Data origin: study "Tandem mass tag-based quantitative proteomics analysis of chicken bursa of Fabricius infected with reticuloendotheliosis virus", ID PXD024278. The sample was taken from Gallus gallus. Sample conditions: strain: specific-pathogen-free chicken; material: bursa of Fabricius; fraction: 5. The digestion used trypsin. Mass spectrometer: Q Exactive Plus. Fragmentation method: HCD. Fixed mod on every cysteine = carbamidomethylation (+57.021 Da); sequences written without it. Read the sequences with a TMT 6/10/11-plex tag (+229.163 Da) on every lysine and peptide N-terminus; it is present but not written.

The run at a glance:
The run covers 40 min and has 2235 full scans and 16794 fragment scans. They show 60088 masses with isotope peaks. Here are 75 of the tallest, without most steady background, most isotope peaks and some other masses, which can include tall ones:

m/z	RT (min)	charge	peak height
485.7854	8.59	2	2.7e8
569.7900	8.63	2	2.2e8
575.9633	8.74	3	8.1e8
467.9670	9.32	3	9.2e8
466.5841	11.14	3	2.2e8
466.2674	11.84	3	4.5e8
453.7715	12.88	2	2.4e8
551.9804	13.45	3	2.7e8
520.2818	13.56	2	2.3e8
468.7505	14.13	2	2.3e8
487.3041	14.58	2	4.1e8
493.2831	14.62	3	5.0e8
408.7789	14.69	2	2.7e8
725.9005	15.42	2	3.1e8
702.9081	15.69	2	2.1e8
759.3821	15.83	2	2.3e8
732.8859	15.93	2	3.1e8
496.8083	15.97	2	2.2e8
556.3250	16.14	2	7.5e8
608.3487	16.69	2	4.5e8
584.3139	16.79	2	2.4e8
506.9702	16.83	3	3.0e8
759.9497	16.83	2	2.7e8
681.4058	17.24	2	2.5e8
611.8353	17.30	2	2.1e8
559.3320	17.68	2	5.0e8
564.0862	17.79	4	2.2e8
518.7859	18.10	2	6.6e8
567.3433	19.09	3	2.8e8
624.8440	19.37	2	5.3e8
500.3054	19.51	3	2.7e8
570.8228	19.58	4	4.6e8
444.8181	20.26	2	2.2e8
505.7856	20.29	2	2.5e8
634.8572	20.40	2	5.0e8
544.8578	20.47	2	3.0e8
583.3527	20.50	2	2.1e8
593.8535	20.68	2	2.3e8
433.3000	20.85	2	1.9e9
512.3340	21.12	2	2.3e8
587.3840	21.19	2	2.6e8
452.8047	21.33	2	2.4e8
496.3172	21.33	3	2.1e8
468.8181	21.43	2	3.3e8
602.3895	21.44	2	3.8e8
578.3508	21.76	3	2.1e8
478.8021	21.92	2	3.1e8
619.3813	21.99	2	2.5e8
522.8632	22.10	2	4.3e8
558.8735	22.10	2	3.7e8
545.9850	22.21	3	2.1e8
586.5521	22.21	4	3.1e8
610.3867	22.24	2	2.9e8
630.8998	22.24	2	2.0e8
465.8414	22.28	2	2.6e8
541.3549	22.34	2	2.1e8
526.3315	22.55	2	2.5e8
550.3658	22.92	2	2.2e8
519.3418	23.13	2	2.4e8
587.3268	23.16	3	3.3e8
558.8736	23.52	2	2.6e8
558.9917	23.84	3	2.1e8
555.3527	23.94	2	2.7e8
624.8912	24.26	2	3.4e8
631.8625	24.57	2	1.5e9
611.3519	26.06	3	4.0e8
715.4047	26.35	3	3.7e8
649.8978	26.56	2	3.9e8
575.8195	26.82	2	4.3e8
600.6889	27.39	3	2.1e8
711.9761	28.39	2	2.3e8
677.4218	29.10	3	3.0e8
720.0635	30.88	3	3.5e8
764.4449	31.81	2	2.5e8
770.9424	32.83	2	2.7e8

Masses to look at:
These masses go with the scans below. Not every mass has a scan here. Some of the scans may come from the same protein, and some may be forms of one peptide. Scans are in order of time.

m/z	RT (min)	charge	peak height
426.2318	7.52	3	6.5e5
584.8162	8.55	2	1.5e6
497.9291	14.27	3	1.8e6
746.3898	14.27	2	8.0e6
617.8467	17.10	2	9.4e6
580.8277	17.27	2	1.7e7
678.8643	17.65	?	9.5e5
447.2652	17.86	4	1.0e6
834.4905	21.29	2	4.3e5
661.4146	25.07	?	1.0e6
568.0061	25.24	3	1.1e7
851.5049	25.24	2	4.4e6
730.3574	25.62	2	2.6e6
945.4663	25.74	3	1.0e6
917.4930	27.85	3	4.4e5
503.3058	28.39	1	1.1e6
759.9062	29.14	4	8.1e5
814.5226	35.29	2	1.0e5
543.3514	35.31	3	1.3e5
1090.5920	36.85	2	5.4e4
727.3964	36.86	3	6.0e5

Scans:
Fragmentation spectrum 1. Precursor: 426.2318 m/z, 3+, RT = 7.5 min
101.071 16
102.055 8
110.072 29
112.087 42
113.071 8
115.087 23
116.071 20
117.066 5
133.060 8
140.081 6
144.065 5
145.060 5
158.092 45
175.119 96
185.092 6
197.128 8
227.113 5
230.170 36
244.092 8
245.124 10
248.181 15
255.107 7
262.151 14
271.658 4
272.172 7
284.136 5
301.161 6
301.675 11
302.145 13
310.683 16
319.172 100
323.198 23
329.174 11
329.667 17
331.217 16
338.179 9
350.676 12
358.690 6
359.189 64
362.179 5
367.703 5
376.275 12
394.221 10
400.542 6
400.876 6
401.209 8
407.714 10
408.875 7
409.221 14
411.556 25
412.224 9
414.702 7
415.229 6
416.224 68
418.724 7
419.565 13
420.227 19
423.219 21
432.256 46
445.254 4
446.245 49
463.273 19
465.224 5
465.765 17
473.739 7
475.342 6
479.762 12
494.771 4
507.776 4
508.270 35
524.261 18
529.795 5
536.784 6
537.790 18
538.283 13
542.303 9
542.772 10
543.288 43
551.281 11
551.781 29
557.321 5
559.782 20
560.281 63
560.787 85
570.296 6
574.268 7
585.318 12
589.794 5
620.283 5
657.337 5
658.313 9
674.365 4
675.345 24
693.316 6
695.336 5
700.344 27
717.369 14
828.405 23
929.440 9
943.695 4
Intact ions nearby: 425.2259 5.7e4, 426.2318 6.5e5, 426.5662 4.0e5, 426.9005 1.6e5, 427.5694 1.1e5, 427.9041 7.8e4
Interpreted peaks: 175.119 = y1, 262.151 = y2, 319.172 = y3, 432.256 = y4, 675.345 = y6, 338.179 = y6++, 416.224 = y7++, 473.739 = y8++, 331.217 = b1, 446.245 = b2, 301.675 = b3++, 717.369 = b4, 359.189 = b4++, 423.219 = b5++, 479.762 = b6++, 508.270 = b7++, 551.781 = b8++, 158.092 = y1-NH3, 245.124 = y2-NH3, 301.161 = y3-H2O, 302.145 = y3-NH3, 415.229 = y4-NH3, 542.303 = y5-H2O, 543.288 = y5-NH3, 271.658 = y5-H2O++, 657.337 = y6-H2O, 658.313 = y6-NH3, 329.174 = y6-H2O++, 407.714 = y7-NH3++, 929.440 = y8-NH3, 465.224 = y8-NH3++, 585.318 = b3-NH3, 700.344 = b4-NH3, 350.676 = b4-NH3++, 828.405 = b5-NH3, 414.702 = b5-NH3++, 420.227 = parent-H2O+++, 117.066 = internal GS-CO, 145.060 = internal GS, 244.092 = internal DQ, 101.071 = imm. Q, 112.087 = imm. R-NH3, 230.170 = intact tag
Best match: TDRDQLGSR - 99%
Protein: Calcium voltage-gated channel auxiliary subunit alpha2delta 2 (CACNA2D2, A0A8V1AHM4)

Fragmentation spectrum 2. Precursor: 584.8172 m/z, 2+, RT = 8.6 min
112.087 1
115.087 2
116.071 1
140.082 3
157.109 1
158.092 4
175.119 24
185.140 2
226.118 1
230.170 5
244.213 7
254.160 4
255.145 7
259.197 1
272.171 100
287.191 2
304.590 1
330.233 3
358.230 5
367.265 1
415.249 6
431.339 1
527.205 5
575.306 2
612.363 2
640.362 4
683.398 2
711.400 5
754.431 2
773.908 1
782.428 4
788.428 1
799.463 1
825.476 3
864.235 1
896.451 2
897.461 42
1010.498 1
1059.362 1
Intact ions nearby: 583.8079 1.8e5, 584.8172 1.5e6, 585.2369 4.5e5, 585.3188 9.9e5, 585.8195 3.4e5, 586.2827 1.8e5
Interpreted peaks: 175.119 = y1, 272.171 = y2, 287.191 = b1, 358.230 = b2, 415.249 = b3, 640.362 = b5, 711.400 = b6, 782.428 = b7, 897.461 = b8, 157.109 = y1-H2O, 158.092 = y1-NH3, 254.160 = y2-H2O, 255.145 = y2-NH3, 259.197 = a1, 330.233 = a2, 612.363 = a5, 226.118 = internal PQ, 112.087 = imm. R-NH3, 230.170 = intact tag
Best match: GAGPQAADPR - 99%
Protein: Zinc finger CCCH-type containing 8 (ZC3H8, A0A8V0Z4M0)

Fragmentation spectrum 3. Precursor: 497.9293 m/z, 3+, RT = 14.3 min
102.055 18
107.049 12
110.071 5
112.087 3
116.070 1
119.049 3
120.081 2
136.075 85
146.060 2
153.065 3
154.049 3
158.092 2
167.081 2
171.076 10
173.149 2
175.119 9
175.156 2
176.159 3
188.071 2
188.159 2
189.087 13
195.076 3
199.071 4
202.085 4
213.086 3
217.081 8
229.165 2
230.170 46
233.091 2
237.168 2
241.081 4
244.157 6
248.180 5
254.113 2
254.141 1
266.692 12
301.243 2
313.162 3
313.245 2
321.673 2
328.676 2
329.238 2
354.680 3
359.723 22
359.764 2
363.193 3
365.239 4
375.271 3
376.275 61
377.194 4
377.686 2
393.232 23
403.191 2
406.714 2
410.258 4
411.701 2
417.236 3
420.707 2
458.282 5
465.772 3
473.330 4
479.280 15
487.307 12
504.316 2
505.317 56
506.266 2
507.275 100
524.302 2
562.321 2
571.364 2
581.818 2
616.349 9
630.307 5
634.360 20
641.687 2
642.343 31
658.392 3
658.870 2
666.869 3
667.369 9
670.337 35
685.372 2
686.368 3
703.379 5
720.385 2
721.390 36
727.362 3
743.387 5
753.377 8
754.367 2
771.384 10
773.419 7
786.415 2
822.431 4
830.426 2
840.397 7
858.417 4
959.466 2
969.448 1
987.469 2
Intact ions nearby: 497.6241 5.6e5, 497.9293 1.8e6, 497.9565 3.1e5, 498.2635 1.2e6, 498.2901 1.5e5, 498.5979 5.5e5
Interpreted peaks: 376.275 = y1, 505.317 = y2, 634.360 = y3, 721.390 = y4, 822.431 = y5, 393.232 = b1, 507.275 = b2, 670.337 = b3, 771.384 = b4, 858.417 = b5, 987.469 = b6, 487.307 = y2-H2O, 244.157 = y2-H2O++, 616.349 = y3-H2O, 703.379 = y4-H2O, 753.377 = b4-H2O, 969.448 = b6-H2O, 365.239 = a1, 479.280 = a2, 642.343 = a3, 743.387 = a4, 830.426 = a5, 959.466 = a6, 171.076 = internal TS-H2O, 189.087 = internal TS, 199.071 = internal SE-H2O, 217.081 = internal SE, 102.055 = imm. E, 136.075 = imm. Y, 230.170 = intact tag
Best match: YNYTSEEK - 99%
Protein: Cytoplasmic FMR1-interacting protein (CYFIP2, F1NE09)

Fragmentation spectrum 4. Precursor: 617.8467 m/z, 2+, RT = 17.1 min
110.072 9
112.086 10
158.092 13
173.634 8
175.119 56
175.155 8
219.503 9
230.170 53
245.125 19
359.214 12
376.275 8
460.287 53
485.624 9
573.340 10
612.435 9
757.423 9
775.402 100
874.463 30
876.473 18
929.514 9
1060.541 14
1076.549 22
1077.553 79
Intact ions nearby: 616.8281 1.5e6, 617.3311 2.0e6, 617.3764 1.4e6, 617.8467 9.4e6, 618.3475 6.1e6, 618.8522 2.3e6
Interpreted peaks: 175.119 = y1, 460.287 = y4, 876.473 = y8, 359.214 = b1, 573.340 = b3, 775.402 = b5, 874.463 = b6, 158.092 = y1-NH3, 245.125 = y2-NH3, 757.423 = y7-H2O, 112.086 = imm. R-NH3, 230.170 = intact tag
Best match: ETISDVVSR - 98%
Protein: Protein O-glucosyltransferase 1 (POGLUT1, A0A8V0XUP7)

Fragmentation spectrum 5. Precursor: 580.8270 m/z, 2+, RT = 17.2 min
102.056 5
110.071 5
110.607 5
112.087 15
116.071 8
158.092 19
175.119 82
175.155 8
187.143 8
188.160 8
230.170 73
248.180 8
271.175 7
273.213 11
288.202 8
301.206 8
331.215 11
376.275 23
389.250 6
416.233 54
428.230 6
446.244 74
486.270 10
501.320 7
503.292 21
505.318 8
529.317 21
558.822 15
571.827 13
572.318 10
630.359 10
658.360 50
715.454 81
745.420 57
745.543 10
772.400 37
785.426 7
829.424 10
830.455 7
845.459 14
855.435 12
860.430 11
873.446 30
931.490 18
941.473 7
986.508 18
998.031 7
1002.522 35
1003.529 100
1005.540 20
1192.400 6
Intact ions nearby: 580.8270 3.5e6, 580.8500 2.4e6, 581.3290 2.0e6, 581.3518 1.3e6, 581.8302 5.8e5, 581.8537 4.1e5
Interpreted peaks: 175.119 = y1, 288.202 = y2, 389.250 = y3, 503.292 = y4, 745.420 = y6, 301.206 = b1, 416.233 = b2, 529.317 = b3, 658.360 = b4, 772.400 = b5, 873.446 = b6, 158.092 = y1-NH3, 271.175 = y2-NH3, 486.270 = y4-NH3, 855.435 = b6-H2O, 273.213 = a1, 501.320 = a3, 845.459 = a6, 571.827 = parent-H2O++, 572.318 = parent-NH3++, 102.056 = imm. E, 112.087 = imm. R-NH3, 230.170 = intact tag
Best match: ADLENTLR - 99%
Protein: Store-operated calcium entry-associated regulatory factor (SARAF, A0A8V0XJT0)

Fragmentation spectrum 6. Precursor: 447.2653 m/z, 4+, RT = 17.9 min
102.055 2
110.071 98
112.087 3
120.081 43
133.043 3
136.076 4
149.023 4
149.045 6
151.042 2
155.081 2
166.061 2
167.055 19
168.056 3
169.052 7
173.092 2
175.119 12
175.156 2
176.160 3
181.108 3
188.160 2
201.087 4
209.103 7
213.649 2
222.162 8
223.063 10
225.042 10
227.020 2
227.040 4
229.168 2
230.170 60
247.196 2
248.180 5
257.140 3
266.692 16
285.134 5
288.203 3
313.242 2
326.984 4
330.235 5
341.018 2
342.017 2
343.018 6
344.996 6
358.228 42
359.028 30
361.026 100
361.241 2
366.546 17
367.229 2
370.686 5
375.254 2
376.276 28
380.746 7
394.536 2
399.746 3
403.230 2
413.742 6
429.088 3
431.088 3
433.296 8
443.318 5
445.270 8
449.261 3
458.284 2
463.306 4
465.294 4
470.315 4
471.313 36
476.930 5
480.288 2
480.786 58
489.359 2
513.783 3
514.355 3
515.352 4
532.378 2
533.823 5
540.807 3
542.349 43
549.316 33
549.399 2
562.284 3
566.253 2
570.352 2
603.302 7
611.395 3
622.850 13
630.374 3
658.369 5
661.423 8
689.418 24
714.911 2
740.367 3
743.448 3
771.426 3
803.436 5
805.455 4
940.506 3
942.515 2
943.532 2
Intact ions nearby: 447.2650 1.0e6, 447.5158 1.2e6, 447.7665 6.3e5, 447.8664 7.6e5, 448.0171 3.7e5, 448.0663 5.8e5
Interpreted peaks: 376.276 = y1, 532.378 = y2, 266.692 = y2++, 380.746 = y4++, 445.270 = y5++, 480.786 = y6++, 549.316 = y7++, 366.546 = y7+++, 622.850 = y8++, 658.369 = y9++, 714.911 = y10++, 358.228 = b1, 471.313 = b2, 542.349 = b3, 689.418 = b4, 413.742 = b5++, 449.261 = b6++, 513.783 = b7++, 515.352 = y2-NH3, 630.374 = y3-NH3, 943.532 = y6-NH3, 540.807 = y7-NH3++, 330.235 = a1, 443.318 = a2, 514.355 = a3, 661.423 = a4, 173.092 = internal AE-CO, 181.108 = internal HA-CO, 201.087 = internal AE, 209.103 = internal HA, 257.140 = internal FH-CO, 285.134 = internal FH, 102.055 = imm. E, 110.071 = imm. H, 112.087 = imm. R-NH3, 120.081 = imm. F, 230.170 = intact tag
Best match: QIAFHAELDRK - 99%
Protein: DCC-interacting protein 13-alpha (APPL1, A0A8V1A9G6)

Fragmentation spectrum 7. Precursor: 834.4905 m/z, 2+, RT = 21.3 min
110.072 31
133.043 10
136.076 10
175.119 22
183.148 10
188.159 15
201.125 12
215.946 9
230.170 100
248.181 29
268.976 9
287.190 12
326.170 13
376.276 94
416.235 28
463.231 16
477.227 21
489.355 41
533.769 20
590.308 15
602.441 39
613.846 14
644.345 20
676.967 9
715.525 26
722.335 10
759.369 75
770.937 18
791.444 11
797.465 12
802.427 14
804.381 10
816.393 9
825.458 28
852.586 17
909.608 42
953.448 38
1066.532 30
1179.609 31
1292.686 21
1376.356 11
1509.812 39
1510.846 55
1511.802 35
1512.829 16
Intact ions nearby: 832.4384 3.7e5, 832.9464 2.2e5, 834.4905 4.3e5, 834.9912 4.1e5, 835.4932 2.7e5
Interpreted peaks: 376.276 = y1, 489.355 = y2, 602.441 = y3, 715.525 = y4, 852.586 = y5, 909.608 = y6, 287.190 = b1, 416.235 = b2, 644.345 = b4, 759.369 = b5, 816.393 = b6, 953.448 = b7, 477.227 = b7++, 1066.532 = b8, 533.769 = b8++, 1179.609 = b9, 590.308 = b9++, 1292.686 = b10, 110.072 = imm. H, 230.170 = intact tag
Best match: GEVEDGHLLLK - 99%
Protein: WDFY family member 4 (WDFY4, A0A8V0Z5Y1)

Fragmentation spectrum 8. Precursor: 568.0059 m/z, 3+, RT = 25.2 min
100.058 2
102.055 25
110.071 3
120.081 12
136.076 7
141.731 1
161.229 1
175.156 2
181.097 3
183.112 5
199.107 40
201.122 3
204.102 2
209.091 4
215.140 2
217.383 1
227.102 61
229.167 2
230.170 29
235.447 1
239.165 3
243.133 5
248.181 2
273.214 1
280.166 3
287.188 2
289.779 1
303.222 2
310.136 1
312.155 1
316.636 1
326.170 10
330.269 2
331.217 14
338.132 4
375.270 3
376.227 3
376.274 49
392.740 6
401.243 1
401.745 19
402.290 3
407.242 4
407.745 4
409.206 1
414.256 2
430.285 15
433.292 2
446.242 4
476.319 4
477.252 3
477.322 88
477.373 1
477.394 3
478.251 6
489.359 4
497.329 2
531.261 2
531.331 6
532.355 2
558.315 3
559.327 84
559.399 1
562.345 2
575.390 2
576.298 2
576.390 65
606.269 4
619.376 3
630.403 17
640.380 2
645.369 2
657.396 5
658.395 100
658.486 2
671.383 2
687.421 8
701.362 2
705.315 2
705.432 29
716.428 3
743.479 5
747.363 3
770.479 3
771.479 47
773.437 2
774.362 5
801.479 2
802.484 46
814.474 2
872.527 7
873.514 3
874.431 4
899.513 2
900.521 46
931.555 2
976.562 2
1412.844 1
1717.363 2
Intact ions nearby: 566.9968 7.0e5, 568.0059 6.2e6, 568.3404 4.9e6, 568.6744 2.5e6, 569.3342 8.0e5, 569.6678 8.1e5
Interpreted peaks: 376.274 = y1, 477.322 = y2, 239.165 = y2++, 576.390 = y3, 705.432 = y4, 802.484 = y5, 401.745 = y5++, 331.217 = b1, 430.285 = b2, 559.327 = b3, 658.395 = b4, 771.479 = b5, 900.521 = b6, 687.421 = y4-H2O, 392.740 = y5-H2O++, 640.380 = b4-H2O, 303.222 = a1, 402.290 = a2, 531.331 = a3, 630.403 = a4, 743.479 = a5, 872.527 = a6, 183.112 = internal VT-H2O, 199.107 = internal EP-CO, 201.122 = internal VT, 209.091 = internal EP-H2O, 215.140 = internal LE-CO, 227.102 = internal EP, 243.133 = internal LE, 326.170 = internal PEV, 102.055 = imm. E, 230.170 = intact tag
Best match: TVEVLEPEVTK - 99%
Protein: Cytoplasmic FMR1-interacting protein (CYFIP2, F1NE09)
Probably mixed in: TDCPALPPGWK [z=3] - 446.242 = b2, 606.269 = b3, 619.376 = y3, 716.428 = y4, 774.362 = b5

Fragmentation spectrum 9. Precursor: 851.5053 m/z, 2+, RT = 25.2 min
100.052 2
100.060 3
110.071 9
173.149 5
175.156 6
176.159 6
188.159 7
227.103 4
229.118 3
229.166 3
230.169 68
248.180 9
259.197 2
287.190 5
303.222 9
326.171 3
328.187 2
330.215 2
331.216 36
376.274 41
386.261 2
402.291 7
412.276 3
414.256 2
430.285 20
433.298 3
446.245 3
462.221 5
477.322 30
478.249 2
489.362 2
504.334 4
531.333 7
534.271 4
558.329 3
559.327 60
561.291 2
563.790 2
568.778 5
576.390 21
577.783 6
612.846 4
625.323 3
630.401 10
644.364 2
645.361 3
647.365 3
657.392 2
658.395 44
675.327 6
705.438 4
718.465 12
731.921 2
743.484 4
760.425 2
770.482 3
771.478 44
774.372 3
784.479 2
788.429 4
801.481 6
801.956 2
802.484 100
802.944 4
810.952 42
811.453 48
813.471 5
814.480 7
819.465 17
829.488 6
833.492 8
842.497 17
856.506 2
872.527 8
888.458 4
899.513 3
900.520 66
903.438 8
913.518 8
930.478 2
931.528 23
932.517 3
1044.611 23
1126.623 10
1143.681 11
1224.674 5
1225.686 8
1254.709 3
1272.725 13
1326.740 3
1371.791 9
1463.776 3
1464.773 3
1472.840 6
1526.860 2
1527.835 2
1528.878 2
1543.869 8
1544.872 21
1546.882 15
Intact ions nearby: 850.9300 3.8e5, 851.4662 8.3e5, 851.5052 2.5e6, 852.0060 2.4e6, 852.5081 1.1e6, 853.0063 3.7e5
The same neutral mass as scan 8, in a different charge state and at about the same time. Shared peaks include scan 8's b4, b5, b6, y1, y2, y3, y4 and y5.
Interpreted peaks: 376.274 = y1, 477.322 = y2, 576.390 = y3, 705.438 = y4, 802.484 = y5, 931.528 = y6, 1044.611 = y7, 1143.681 = y8, 1272.725 = y9, 1371.791 = y10, 331.216 = b1, 430.285 = b2, 559.327 = b3, 658.395 = b4, 771.478 = b5, 900.520 = b6, 1126.623 = b8, 1225.686 = b9, 1326.740 = b10, 784.479 = y5-H2O, 913.518 = y6-H2O, 1254.709 = y9-H2O, 412.276 = b2-H2O, 303.222 = a1, 402.291 = a2, 531.333 = a3, 630.401 = a4, 743.484 = a5, 872.527 = a6, 842.497 = parent-H2O++, 227.103 = internal EP, 229.118 = internal VE, 326.171 = internal PEV, 328.187 = internal VEV, 230.169 = intact tag
Best match: TVEVLEPEVTK - 99%
Protein: Cytoplasmic FMR1-interacting protein (CYFIP2, F1NE09)

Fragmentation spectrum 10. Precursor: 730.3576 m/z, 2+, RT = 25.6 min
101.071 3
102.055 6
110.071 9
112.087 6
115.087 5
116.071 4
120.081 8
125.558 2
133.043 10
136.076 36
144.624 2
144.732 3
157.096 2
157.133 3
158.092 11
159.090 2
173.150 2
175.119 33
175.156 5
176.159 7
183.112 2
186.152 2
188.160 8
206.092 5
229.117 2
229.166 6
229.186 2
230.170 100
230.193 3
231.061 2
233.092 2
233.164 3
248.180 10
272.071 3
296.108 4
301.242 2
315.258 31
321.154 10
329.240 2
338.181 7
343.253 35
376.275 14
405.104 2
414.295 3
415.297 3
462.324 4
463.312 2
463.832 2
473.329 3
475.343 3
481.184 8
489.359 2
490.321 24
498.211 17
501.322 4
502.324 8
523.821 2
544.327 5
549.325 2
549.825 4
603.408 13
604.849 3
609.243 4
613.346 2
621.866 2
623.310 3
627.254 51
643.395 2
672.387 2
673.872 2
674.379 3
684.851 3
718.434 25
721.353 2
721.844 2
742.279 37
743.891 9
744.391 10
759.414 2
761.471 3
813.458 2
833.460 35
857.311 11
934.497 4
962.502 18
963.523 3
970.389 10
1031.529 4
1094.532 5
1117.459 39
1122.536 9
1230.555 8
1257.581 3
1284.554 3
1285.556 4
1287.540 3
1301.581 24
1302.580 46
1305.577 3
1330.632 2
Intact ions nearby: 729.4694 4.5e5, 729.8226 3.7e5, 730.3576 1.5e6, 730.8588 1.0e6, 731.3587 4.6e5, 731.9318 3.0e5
Interpreted peaks: 175.119 = y1, 338.181 = y2, 498.211 = y3, 627.254 = y4, 742.279 = y5, 857.311 = y6, 970.389 = y7, 1117.459 = y8, 343.253 = b1, 490.321 = b2, 603.408 = b3, 718.434 = b4, 833.460 = b5, 962.502 = b6, 1122.536 = b7, 158.092 = y1-NH3, 321.154 = y2-NH3, 481.184 = y3-NH3, 609.243 = y4-H2O, 315.258 = a1, 462.324 = a2, 1094.532 = a7, 721.353 = parent-H2O++, 721.844 = parent-NH3++, 229.117 = internal LD, 231.061 = internal DD, 405.104 = internal DEC, 102.055 = imm. E, 112.087 = imm. R-NH3, 120.081 = imm. F, 133.043 = imm. C(cam), 136.076 = imm. Y, 230.170 = intact tag
Best match: IFLDDECYR - 99%
Protein: WDFY family member 4 (WDFY4, A0A8V0Z5Y1)

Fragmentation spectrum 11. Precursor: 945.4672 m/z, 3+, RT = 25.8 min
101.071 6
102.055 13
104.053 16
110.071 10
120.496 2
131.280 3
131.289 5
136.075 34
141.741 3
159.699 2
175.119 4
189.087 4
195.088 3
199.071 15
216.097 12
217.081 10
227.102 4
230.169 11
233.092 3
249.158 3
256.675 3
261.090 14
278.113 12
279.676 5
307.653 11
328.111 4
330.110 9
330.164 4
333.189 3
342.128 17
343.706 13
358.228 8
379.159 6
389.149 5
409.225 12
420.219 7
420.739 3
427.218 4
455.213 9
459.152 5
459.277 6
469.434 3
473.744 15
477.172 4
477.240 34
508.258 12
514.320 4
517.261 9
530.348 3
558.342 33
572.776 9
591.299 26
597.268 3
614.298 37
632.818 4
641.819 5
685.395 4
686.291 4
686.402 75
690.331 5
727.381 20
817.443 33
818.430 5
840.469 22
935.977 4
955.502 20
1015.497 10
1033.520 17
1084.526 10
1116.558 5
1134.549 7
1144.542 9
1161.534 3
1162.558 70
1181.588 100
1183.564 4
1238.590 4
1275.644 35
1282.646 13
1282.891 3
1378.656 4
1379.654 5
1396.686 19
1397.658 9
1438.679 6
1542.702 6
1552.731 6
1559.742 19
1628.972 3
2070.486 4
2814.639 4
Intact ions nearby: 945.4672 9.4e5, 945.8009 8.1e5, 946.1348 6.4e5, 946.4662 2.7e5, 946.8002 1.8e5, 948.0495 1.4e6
Interpreted peaks: 175.119 = y1, 333.189 = y3, 420.219 = y4, 477.240 = y5, 614.298 = y6, 307.653 = y6++, 727.381 = y7, 840.469 = y8, 420.739 = y8++, 955.502 = y9, 1084.526 = y10, 1181.588 = y11, 591.299 = y11++, 1282.646 = y12, 641.819 = y12++, 1396.686 = y13, 1559.742 = y14, 358.228 = b1, 459.277 = b2, 558.342 = b3, 686.402 = b4, 817.443 = b5, 1033.520 = b7, 1162.558 = b8, 1275.644 = b9, 1552.731 = b11, 597.268 = y6-NH3, 632.818 = y12-H2O++, 1378.656 = y13-H2O, 1379.654 = y13-NH3, 690.331 = y13-NH3++, 1542.702 = y14-NH3, 1015.497 = b7-H2O, 1144.542 = b8-H2O, 530.348 = a3, 189.087 = internal ES-CO, 195.088 = internal HG, 199.071 = internal ES-H2O, 216.097 = internal NT, 217.081 = internal ES, 227.102 = internal PE, 261.090 = internal ME, 278.113 = internal YN, 330.164 = internal SEI, 342.128 = internal PED, 379.159 = internal YNT, 389.149 = internal QME, 455.213 = internal PEDI, 101.071 = imm. Q, 102.055 = imm. E, 104.053 = imm. M, 110.071 = imm. H, 136.075 = imm. Y, 230.169 = intact tag
Best match: QTVQMESEIYNTPEDIIHGSGTR - 99%
Protein: hexokinase (HK1, A0A8V0ZU96)

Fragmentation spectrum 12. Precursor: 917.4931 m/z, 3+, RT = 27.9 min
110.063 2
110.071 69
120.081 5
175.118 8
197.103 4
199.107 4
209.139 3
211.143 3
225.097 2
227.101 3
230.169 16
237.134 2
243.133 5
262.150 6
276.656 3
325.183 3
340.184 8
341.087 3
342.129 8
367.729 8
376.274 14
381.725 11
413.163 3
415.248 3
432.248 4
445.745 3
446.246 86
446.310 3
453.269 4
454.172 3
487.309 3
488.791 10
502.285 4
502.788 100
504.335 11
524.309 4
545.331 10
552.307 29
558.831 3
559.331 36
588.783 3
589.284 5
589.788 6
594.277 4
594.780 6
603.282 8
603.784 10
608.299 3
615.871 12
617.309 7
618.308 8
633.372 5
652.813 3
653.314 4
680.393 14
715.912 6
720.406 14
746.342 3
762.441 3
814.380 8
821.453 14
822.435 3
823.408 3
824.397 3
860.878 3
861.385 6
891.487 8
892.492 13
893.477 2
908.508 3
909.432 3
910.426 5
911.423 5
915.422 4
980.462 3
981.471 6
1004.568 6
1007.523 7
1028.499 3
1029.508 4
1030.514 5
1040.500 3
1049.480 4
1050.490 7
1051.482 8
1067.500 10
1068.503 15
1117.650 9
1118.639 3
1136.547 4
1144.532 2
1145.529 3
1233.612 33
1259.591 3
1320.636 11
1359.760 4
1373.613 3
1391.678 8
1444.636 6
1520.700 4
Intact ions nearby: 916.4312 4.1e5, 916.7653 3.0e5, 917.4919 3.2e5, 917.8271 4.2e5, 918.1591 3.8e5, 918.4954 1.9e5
Interpreted peaks: 376.274 = y1, 504.335 = y2, 633.372 = y3, 720.406 = y4, 821.453 = y5, 892.492 = y6, 1007.523 = y7, 1136.547 = y8, 1233.612 = y9, 617.309 = y9++, 1320.636 = y10, 1391.678 = y11, 415.248 = b2, 552.307 = b3, 276.656 = b3++, 325.183 = b4++, 762.441 = b5, 381.725 = b5++, 891.487 = b6, 446.246 = b6++, 1004.568 = b7, 502.788 = b7++, 1117.650 = b8, 559.331 = b8++, 615.871 = b9++, 680.393 = b10++, 715.912 = b11++, 487.309 = y2-NH3, 608.299 = y9-H2O++, 524.309 = a3, 199.107 = internal PE-CO, 211.143 = internal PL, 227.101 = internal PE, 243.133 = internal LE, 340.184 = internal PLE, 342.129 = internal PED, 413.163 = internal PEDA, 453.269 = internal PLEL, 110.071 = imm. H, 230.169 = intact tag
Best match: QGHPLELLLEASPEDATSEQK - 98%
Protein: WDFY family member 4 (WDFY4, A0A8V0Z5Y1)

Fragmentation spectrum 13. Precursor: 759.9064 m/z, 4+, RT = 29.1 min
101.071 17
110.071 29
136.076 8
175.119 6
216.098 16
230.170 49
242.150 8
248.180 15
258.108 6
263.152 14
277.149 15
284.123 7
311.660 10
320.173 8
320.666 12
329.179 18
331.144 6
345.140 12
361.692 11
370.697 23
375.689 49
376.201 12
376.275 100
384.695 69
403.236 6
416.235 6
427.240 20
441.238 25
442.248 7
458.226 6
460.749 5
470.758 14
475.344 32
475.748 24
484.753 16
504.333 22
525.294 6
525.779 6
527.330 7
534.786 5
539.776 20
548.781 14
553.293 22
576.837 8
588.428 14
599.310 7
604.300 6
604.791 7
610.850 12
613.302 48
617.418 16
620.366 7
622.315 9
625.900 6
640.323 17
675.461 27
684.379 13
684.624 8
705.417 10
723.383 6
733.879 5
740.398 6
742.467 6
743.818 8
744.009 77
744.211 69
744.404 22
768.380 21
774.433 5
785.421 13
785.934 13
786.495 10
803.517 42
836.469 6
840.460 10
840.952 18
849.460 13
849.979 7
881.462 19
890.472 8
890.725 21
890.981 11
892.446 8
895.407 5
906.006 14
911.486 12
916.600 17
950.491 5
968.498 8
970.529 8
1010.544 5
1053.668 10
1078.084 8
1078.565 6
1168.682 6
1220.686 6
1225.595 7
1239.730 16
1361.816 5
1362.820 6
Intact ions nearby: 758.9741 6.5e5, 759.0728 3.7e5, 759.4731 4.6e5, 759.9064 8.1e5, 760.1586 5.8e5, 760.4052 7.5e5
Interpreted peaks: 376.275 = y1, 475.344 = y2, 588.428 = y3, 675.461 = y4, 803.517 = y5, 916.600 = y6, 1053.668 = y7, 527.330 = y7++, 1168.682 = y8, 1239.730 = y9, 620.366 = y9++, 705.417 = y11++, 849.460 = y13++, 906.006 = y14++, 970.529 = y15++, 1078.084 = y17++, 416.235 = b2, 553.293 = b3, 277.149 = b3++, 640.323 = b4, 320.666 = b4++, 768.380 = b5, 384.695 = b5++, 881.462 = b6, 441.238 = b6++, 968.498 = b7, 484.753 = b7++, 548.781 = b8++, 1225.595 = b9, 613.302 = b9++, 733.879 = b11++, 786.495 = y5-NH3, 840.460 = y13-H2O++, 840.952 = y13-NH3++, 622.315 = b4-H2O, 311.660 = b4-H2O++, 375.689 = b5-H2O++, 950.491 = b7-H2O, 475.748 = b7-H2O++, 539.776 = b8-H2O++, 604.300 = b9-H2O++, 604.791 = b9-NH3++, 525.294 = a3, 216.098 = internal SQ, 242.150 = internal QI, 258.108 = internal QE, 329.179 = internal SQI, 331.144 = internal CAV, 345.140 = internal SQE, 458.226 = internal ISQE, 101.071 = imm. Q, 110.071 = imm. H, 230.170 = intact tag
Best match: EGHSQISQEIQCAVADHIQSLVK selected as M+1 - 99%
Protein: WDFY family member 4 (WDFY4, A0A8V0Z5Y1)

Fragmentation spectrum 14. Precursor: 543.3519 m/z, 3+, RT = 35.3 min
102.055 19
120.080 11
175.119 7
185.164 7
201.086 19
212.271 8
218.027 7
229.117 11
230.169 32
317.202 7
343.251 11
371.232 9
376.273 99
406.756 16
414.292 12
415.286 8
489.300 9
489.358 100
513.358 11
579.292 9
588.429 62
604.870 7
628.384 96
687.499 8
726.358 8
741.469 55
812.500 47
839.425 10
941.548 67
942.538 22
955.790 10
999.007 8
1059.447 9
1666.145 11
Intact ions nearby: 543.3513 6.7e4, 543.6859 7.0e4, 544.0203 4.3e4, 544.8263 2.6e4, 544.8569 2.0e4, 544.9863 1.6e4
Interpreted peaks: 376.273 = y1, 489.358 = y2, 588.429 = y3, 687.499 = y4, 343.251 = b1, 414.292 = b2, 513.358 = b3, 628.384 = b4, 741.469 = b5, 812.500 = b6, 941.548 = b7, 201.086 = internal AE, 229.117 = internal DL, 102.055 = imm. E, 230.169 = intact tag
Best match: LAVDLAEVVIK - 99%
Protein: Transformation/transcription domain associated protein (TRRAP, A0A8V0ZNI1)

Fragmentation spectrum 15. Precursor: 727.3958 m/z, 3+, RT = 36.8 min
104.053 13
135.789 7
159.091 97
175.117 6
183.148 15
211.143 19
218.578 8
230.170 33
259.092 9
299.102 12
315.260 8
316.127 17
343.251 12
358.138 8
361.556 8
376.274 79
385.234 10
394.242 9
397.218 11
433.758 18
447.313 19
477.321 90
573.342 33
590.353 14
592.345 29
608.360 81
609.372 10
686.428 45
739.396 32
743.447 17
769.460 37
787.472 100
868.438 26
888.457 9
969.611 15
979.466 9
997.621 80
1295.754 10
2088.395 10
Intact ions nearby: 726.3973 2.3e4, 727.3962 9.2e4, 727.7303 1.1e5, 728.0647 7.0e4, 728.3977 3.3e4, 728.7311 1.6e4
Interpreted peaks: 376.274 = y1, 477.321 = y2, 608.360 = y3, 739.396 = y4, 868.438 = y5, 343.251 = b1, 573.342 = b3, 686.428 = b4, 787.472 = b5, 997.621 = b7, 590.353 = y3-H2O, 979.466 = y6-H2O, 769.460 = b5-H2O, 315.260 = a1, 969.611 = a7, 183.148 = internal PL-CO, 211.143 = internal PL, 259.092 = internal EE, 316.127 = internal WE, 104.053 = imm. M, 159.091 = imm. W, 230.170 = intact tag
Best match: ITEITPLWEEMMTK - 99%
Protein: WDFY family member 4 (WDFY4, A0A8V0Z5Y1)

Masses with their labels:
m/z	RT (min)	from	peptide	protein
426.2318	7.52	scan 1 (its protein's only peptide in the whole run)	TDRDQLGSR	CACNA2D2 (rests on one peptide)
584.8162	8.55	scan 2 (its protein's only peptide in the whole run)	GAGPQAADPR	ZC3H8 (rests on one peptide)
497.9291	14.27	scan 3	YNYTSEEK	CYFIP2
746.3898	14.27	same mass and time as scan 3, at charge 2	YNYTSEEK	CYFIP2
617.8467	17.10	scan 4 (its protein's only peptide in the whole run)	ETISDVVSR	POGLUT1 (rests on one peptide)
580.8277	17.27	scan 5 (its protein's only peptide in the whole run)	ADLENTLR	SARAF (rests on one peptide)
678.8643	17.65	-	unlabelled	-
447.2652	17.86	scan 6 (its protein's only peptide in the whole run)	QIAFHAELDRK	APPL1 (rests on one peptide)
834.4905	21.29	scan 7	GEVEDGHLLLK	WDFY4
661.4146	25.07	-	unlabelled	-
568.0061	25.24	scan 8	TVEVLEPEVTK	CYFIP2
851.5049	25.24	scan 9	TVEVLEPEVTK	CYFIP2
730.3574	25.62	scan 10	IFLDDECYR	WDFY4
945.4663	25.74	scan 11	QTVQMESEIYNTPEDIIHGSGTR	HK1
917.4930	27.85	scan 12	QGHPLELLLEASPEDATSEQK	WDFY4
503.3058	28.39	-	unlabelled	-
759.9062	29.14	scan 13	EGHSQISQEIQCAVADHIQSLVK selected as M+1	WDFY4
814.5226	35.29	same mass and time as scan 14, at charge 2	LAVDLAEVVIK	TRRAP
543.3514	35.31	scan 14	LAVDLAEVVIK	TRRAP
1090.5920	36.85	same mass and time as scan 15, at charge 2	ITEITPLWEEMMTK	WDFY4
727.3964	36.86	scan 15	ITEITPLWEEMMTK	WDFY4

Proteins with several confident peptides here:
- Scans 3, 8 and 9: 2 peptides of Cytoplasmic FMR1-interacting protein (CYFIP2, F1NE09). These scans cover residues 111-121 and 440-447 of its 1253 residues.
- Scans 7, 10, 12, 13 and 15: 5 peptides of WDFY family member 4 (WDFY4, A0A8V0Z5Y1). These scans cover residues 140-150, 586-594, 867-889, 1909-1929 and 2171-2184 of its 3191 residues.